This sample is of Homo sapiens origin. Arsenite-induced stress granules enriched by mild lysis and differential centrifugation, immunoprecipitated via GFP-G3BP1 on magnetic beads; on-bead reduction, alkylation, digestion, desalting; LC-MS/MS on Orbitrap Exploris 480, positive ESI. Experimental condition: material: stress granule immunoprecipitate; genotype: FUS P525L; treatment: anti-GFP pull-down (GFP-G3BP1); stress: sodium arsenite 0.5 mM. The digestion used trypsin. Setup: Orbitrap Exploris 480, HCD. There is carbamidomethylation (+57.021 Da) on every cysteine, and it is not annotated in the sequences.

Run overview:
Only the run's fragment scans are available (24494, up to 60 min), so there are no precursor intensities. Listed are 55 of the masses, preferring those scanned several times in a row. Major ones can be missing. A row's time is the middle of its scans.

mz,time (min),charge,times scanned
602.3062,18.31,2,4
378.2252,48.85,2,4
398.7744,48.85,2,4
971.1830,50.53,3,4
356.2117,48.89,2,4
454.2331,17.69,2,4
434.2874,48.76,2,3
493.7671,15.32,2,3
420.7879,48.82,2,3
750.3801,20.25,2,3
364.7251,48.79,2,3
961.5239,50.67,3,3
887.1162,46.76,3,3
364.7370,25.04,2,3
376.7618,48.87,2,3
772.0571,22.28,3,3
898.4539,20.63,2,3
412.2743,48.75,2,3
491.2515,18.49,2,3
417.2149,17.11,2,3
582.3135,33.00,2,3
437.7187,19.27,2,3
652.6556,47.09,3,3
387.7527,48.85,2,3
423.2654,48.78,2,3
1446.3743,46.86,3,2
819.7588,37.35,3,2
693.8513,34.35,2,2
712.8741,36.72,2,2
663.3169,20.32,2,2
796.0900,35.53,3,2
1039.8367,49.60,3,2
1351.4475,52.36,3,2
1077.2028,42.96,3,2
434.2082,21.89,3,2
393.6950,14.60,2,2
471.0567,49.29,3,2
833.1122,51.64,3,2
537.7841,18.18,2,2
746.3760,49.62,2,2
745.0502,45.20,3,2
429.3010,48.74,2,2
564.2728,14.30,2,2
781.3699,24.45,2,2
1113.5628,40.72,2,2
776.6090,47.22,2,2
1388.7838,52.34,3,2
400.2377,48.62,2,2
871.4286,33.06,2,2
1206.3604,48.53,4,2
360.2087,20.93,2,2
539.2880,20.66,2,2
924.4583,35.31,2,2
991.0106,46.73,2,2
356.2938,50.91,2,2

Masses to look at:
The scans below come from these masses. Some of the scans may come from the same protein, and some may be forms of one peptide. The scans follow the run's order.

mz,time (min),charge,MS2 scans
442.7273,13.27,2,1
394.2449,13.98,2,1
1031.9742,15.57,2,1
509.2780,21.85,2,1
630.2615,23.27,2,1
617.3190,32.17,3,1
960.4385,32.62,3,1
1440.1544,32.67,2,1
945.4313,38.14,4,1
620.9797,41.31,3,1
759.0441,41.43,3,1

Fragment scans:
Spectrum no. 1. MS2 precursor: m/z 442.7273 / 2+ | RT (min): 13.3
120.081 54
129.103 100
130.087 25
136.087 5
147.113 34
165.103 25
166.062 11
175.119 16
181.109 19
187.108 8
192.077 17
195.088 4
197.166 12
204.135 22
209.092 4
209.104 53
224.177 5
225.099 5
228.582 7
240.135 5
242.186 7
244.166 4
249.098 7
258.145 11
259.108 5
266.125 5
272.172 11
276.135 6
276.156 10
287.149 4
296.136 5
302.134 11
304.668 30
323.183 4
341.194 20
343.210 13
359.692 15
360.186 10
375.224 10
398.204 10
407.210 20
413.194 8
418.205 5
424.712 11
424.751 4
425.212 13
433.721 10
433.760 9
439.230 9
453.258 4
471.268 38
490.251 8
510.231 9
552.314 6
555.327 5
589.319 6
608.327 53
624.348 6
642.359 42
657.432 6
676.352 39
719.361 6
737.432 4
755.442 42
Labelled peaks: y1-H2O = 129.103 | b2 = 209.104 | y6 = 676.352 | y1 = 147.113 | y1-NH3 = 130.087 | y7 2+ = 407.210 | a2 = 181.109 | y2-H2O = 258.145 | SVD internal = 302.134 | y7-H2O 2+ = 398.204 | y3 = 375.224 | precursor-H2O 2+ = 433.721 | y2 = 276.156 | b5 = 510.231 | y4 = 490.251 | y5 = 589.319 | b3 = 296.136
Call: AHSVDVEK
Assignment confidence: confident

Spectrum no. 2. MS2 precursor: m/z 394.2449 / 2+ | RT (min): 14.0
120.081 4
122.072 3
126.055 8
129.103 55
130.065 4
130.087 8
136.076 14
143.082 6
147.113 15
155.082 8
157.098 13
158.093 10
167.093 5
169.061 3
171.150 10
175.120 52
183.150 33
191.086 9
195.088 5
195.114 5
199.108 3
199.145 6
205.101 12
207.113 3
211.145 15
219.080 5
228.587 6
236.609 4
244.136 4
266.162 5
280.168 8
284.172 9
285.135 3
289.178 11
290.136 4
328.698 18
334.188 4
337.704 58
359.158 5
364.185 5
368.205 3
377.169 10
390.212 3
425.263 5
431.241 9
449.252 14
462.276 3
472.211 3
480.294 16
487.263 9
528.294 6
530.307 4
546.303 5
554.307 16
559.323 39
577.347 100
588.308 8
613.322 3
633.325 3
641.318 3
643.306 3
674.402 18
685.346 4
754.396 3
Labelled peaks: y5 = 577.347 | y6 2+ = 337.704 | y1-H2O = 129.103 | a2 = 183.150 | y6 = 674.402 | y4 = 480.294 | b2 = 211.145 | y1 = 147.113 | y5 2+ = 289.178 | PPVH internal = 431.241 | y2 = 284.172 | y1-NH3 = 130.087 | PPPVH internal = 528.294 | y2-H2O = 266.162 | PVH internal = 334.188
Call: IPPPVHK
Assignment confidence: confident

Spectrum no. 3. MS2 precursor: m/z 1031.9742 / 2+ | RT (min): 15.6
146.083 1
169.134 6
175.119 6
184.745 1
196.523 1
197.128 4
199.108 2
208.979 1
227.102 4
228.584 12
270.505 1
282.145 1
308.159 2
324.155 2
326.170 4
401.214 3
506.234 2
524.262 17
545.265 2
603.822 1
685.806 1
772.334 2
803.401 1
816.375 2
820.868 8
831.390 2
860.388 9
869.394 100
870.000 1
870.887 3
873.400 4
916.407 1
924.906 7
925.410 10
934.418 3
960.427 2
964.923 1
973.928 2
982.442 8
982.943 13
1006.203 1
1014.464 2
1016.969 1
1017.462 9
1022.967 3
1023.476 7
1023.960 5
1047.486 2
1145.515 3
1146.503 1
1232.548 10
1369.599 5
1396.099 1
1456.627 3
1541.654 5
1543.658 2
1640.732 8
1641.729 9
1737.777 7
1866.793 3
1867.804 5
Labelled peaks: y18 2+ = 869.394 | y20 2+ isotope = 982.943 | y13 = 1232.548 | y19-NH3 2+ = 925.410 | y18-H2O 2+ = 860.388 | y17 isotope = 1641.729 | y11 = 1017.462 | y20 2+ = 982.442 | y17 = 1640.732 | y17 2+ = 820.868 | precursor-NH3 2+ = 1023.476 | y19-H2O 2+ = 924.906 | y18 = 1737.777 | a2 = 169.134 | y1 = 175.119 | y19 isotope = 1867.804 | y14 = 1369.599 | PE internal = 227.102 | b3 = 326.170 | b2 = 197.128 | y9 = 873.400 | y15 = 1456.627 | precursor-H2O 2+ = 1022.967 | y19 = 1866.793 | y3 = 401.214 | y12 = 1145.515 | PEP internal = 324.155 | y16 2+ = 772.334 | b3-H2O = 308.159 | y5 = 545.265 | y8 = 816.375 | y10 = 960.427 | y16 = 1543.658 | PE-CO internal = 199.108 | PPSSH internal = 506.234 | y20-NH3 2+ = 973.928 | b8 = 831.390 | PPS internal = 282.145 | a8 = 803.401
Call: VPEPPSSHSQGSGPSSGSPER
Assignment confidence: confident

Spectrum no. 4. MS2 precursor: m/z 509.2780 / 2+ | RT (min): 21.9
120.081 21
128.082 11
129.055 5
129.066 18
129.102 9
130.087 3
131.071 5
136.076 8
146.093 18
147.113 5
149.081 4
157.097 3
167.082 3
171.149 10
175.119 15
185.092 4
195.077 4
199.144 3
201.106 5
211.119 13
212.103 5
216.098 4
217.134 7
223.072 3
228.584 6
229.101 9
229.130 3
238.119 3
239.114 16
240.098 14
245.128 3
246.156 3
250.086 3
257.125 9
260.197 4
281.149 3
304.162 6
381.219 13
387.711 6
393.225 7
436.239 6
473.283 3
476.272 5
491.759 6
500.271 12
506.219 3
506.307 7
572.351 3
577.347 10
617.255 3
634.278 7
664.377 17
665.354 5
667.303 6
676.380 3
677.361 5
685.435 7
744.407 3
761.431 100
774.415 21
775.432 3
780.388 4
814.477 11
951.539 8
Labelled peaks: y7 = 761.431 | imm. F = 120.081 | y6 = 664.377 | b2-H2O = 239.114 | y1 = 175.119 | b2-NH3 = 240.098 | y7 2+ = 381.219 | precursor-H2O 2+ = 500.271 | y5 = 577.347 | b2 = 257.125 | y4 = 506.307 | y3 = 393.225 | y8-H2O 2+ = 436.239 | PS internal = 185.092 | y7-NH3 = 744.407 | y2 = 246.156 | PS-CO internal = 157.097 | a2 = 229.130 | PS-H2O internal = 167.082
Call: QQPSALFAR
Assignment confidence: confident
Probable second peptide in the scan: VVSQYHELVVQAR (3+, m/z 509.95): b2 = 199.144 | y4 = 473.283 | y5 = 572.351 | y6 = 685.435 | y7 = 814.477 | y8 = 951.539

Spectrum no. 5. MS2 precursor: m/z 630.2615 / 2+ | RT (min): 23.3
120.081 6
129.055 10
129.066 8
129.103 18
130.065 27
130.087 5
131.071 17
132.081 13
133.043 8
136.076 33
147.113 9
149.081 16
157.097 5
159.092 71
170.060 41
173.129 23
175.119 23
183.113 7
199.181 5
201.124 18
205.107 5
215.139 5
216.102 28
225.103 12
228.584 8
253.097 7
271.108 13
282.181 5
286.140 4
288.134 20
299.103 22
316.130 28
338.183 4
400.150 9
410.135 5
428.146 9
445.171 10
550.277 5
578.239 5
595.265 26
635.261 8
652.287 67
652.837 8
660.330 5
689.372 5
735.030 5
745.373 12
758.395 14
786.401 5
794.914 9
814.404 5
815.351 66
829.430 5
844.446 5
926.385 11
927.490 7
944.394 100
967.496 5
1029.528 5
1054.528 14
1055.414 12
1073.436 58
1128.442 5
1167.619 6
Labelled peaks: y7 = 944.394 | imm. W = 159.092 | y5 = 652.287 | y6 = 815.351 | y8 = 1073.436 | imm. Y = 136.076 | b2 = 316.130 | y4 = 595.265 | y1 = 175.119 | a2 = 288.134 | y7-H2O = 926.385 | b3 = 445.171 | imm. C(cam) = 133.043 | y5-NH3 = 635.261 | y4-NH3 = 578.239 | y2 = 338.183
Call: WEEYGPCYR
Assignment confidence: confident

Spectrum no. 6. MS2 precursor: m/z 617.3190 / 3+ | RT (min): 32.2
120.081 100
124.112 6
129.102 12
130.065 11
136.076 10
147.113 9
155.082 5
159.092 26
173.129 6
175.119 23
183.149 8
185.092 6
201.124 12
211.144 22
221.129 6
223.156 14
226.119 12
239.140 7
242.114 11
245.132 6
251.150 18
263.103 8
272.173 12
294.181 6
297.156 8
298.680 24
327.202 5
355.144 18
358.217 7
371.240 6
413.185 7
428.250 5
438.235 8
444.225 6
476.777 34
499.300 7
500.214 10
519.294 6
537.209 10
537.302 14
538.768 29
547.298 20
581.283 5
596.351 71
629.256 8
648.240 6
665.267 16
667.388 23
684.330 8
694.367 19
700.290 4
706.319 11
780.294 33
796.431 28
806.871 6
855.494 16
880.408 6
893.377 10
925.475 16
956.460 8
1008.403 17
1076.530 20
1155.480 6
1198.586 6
Labelled peaks: y5 = 596.351 | y7 = 796.431 | imm. W = 159.092 | y5 2+ = 298.680 | y6 = 667.388 | y1 = 175.119 | b9 = 925.475 | b6-H2O = 537.302 | y2 = 272.173 | b3 = 242.114 | PSWE internal = 500.214 | APQ internal = 297.156 | b5-H2O = 438.235 | PSWEE internal = 629.256 | y4 = 499.300 | y3 = 371.240 | y10 = 1198.586 | PSWEEA internal = 700.290
Call: SGPLTVPSWEEAPQVPR
Assignment confidence: confident

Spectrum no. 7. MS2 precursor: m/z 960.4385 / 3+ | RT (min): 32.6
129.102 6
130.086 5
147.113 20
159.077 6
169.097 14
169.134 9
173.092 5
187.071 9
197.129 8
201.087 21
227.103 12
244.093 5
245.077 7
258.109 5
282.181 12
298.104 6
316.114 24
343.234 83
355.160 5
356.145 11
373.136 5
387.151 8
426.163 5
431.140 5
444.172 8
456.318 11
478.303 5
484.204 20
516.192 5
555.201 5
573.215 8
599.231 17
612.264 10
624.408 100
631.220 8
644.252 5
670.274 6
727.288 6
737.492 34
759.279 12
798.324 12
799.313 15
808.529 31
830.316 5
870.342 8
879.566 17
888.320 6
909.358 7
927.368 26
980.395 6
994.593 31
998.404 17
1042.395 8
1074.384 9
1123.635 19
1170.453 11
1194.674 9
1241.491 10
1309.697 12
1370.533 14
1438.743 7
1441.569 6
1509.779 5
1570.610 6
Labelled peaks: y6 = 624.408 | y3 = 343.234 | y7 = 737.492 | y8 = 808.529 | y10 = 994.593 | b9 = 927.368 | DAE internal = 316.114 | AE internal = 201.087 | y1 = 147.113 | b5 = 484.204 | y11 = 1123.635 | y9 = 879.566 | b10 = 998.404 | PEEQD internal = 599.231 | b14 = 1370.533 | AP internal = 169.097 | ALP internal = 282.181 | PE internal = 227.103 | b8 = 798.324 | y13 = 1309.697 | y4 = 456.318 | b12 = 1170.453 | PEE internal = 356.145 | b13 = 1241.491 | b6 = 612.264 | DA internal = 187.071 | PV-CO internal = 169.134 | y12 = 1194.674 | EEQ internal = 387.151 | EQDA internal = 444.172 | PV internal = 197.129 | ED internal = 245.077 | y14 = 1438.743 | b9-H2O = 909.358 | b15 = 1441.569 | b16 = 1570.610 | b7 = 727.288 | b10-H2O = 980.395 | DAE-H2O internal = 298.104 | y1-H2O = 129.102 | DA-CO internal = 159.077 | DAED internal = 431.140 | y1-NH3 = 130.086 | y15 = 1509.779 | QD internal = 244.093 | EQ internal = 258.109 | EQD internal = 373.136 | b4 = 355.160 | PALPV internal = 478.303 | AE-CO internal = 173.092
Call: GAPEEQDAEAGDAEAEDAEDAALPALPVK
Assignment confidence: confident

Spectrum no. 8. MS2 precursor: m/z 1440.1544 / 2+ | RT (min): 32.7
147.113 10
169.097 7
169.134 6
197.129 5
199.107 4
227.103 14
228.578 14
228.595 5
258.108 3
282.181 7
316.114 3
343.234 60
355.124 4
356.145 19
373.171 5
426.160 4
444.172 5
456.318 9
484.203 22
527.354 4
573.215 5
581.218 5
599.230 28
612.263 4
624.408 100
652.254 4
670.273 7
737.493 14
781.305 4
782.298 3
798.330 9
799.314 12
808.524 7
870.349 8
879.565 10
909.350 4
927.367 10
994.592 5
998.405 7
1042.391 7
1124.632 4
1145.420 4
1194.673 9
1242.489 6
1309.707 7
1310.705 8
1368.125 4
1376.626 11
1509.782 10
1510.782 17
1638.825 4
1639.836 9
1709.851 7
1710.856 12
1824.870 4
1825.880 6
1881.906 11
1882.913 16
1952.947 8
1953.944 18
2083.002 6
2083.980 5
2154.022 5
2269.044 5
Same neutral mass as scan 7, at another charge and at about the same time. Shared peaks include scan 7's y6, y7, y8, y9, y10, y12, y13 and y15.
Labelled peaks: y6 = 624.408 | y3 = 343.234 | PEEQD internal = 599.230 | b5 = 484.203 | PEE internal = 356.145 | y20 isotope = 1953.944 | y15 isotope = 1510.782 | y19 isotope = 1882.913 | y7 = 737.493 | PE internal = 227.103 | y17 isotope = 1710.856 | y19 = 1881.906 | y15 = 1509.782 | y9 = 879.565 | y1 = 147.113 | b9 = 927.367 | y4 = 456.318 | y12 = 1194.673 | b8 = 798.330 | y13 isotope = 1310.705 | y20 = 1952.947 | PEEQDA internal = 670.273 | y17 = 1709.851 | y13 = 1309.707 | b10 = 998.405 | ALP internal = 282.181 | AP internal = 169.097 | y8 = 808.524 | y18 isotope = 1825.880 | PV-CO internal = 169.134 | y10 = 994.592 | EQDA internal = 444.172 | PV internal = 197.129 | b9-H2O = 909.350 | b6 = 612.263 | y16 = 1638.825 | b8-NH3 = 781.305 | PE-CO internal = 199.107 | y5 = 527.354 | y18 = 1824.870 | EQ internal = 258.108 | DAE internal = 316.114
Call: GAPEEQDAEAGDAEAEDAEDAALPALPVK
Assignment confidence: confident

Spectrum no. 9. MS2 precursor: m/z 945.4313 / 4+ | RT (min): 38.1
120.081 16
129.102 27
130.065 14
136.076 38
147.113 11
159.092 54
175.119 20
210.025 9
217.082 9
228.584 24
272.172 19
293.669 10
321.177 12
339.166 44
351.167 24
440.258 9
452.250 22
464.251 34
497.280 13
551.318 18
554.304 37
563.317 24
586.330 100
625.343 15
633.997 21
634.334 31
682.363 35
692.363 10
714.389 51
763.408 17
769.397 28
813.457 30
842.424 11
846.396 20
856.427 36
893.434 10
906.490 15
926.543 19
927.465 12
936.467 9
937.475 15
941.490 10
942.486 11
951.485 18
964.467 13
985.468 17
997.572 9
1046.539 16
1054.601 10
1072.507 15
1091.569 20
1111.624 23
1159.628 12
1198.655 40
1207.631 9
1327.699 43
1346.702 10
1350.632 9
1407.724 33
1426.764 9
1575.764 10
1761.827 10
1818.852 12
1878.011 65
Labelled peaks: imm. W = 159.092 | b11-H2O = 1327.699 | y6 = 554.304 | y10 = 856.427 | y8 = 682.363 | y9 = 769.397 | y1 = 175.119 | y2 = 272.172 | y11 = 985.468 | b7 = 763.408 | b9 = 1046.539 | y12 = 1072.507 | y7 = 625.343 | y5 = 497.280 | b15 = 1818.852 | b10 = 1159.628 | b6 = 692.363 | b14 = 1761.827 | b13 = 1575.764 | y4 = 440.258
Call: LLEQAHAPWLWDDWGPAGSSEDSASSESSGAGGPAPR
Assignment confidence: confident

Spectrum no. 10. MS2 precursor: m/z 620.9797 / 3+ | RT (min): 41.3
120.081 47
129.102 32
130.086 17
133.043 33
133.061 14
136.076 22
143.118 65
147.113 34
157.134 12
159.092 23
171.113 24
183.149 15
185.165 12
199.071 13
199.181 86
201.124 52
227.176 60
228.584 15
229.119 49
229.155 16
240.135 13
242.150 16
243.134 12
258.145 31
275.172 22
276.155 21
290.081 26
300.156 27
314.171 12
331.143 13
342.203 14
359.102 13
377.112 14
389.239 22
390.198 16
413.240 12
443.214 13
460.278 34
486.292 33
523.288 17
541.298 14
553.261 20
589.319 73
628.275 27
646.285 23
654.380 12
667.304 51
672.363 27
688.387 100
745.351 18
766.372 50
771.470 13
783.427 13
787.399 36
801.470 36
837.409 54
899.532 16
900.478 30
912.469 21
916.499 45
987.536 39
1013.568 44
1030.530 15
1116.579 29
Labelled peaks: y6 = 688.387 | y5 = 589.319 | a2 = 143.118 | y8 = 916.499 | y9 = 987.536 | y7 = 801.470 | y1 = 147.113 | y4 = 460.278 | imm. C(cam) = 133.043 | y1-H2O = 129.102 | y2-H2O = 258.145 | y10 = 1116.579 | b6-H2O = 628.275 | VEA internal = 300.156 | b2 = 171.113 | b6 = 646.285 | y3 = 389.239 | y2 = 276.155 | b7 = 745.351 | y1-NH3 = 130.086 | CES internal = 377.112 | LVE internal = 342.203 | b3 = 331.143 | CES-H2O internal = 359.102 | EALE internal = 443.214 | EAL internal = 314.171 | LVEA internal = 413.240
Call: GLCESVVEADLVEALEK
Assignment confidence: confident

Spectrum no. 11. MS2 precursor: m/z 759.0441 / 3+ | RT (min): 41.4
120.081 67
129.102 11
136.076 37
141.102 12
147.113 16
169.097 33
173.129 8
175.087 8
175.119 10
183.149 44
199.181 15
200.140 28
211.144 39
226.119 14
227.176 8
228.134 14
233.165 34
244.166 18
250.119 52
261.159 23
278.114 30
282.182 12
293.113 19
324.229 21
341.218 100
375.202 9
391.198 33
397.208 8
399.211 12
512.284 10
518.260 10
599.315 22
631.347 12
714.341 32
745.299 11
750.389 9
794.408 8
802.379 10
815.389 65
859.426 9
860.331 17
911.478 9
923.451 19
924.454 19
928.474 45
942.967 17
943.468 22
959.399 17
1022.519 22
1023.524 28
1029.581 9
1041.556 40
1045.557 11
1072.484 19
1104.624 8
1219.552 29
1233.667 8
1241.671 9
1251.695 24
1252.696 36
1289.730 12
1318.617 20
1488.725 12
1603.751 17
Labelled peaks: nothing assigned
Call: no peptide assigned
Part of the spectrum fits: FLEAGIYEVPIIITDSGNPPK (3+, m/z 758.40): y1 = 147.113 | y2 = 244.166 | b2 = 261.159 | y3 = 341.218 | y5 = 512.284 | b5 = 518.260 | y6 = 599.315 | b6 = 631.347 | y7 = 714.341 | b7 = 794.408 | y8 = 815.389 | b8 = 923.451 | y9 = 928.474 | b9 = 1022.519 | y10 = 1041.556 | y12 = 1251.695

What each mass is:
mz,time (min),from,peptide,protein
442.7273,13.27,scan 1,AHSVDVEK,CCSAP
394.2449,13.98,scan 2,IPPPVHK,CNTROB
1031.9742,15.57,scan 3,VPEPPSSHSQGSGPSSGSPER,CNTROB
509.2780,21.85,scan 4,QQPSALFAR,CCSAP
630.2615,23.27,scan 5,WEEYGPCYR,CCSAP
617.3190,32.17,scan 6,SGPLTVPSWEEAPQVPR,CNTROB
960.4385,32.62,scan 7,GAPEEQDAEAGDAEAEDAEDAALPALPVK,CCSAP
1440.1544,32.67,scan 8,GAPEEQDAEAGDAEAEDAEDAALPALPVK,CCSAP
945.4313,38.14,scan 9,LLEQAHAPWLWDDWGPAGSSEDSASSESSGAGGPAPR,CCSAP
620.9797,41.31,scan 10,GLCESVVEADLVEALEK,HNRNPLL
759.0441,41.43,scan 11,no label,-

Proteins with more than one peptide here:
- Scans 1, 4, 5, 7, 8 and 9: 5 peptides of Centriole, cilia and spindle-associated protein (CCSAP, Q6IQ19). These scans cover residues 20-28, 39-75, 99-127, 153-161 and 238-245 of its 270 residues.
- Scans 2, 3 and 6: 3 peptides of Centrobin (CNTROB, Q8N137). These scans cover residues 736-759 and 773-793 of its 903 residues.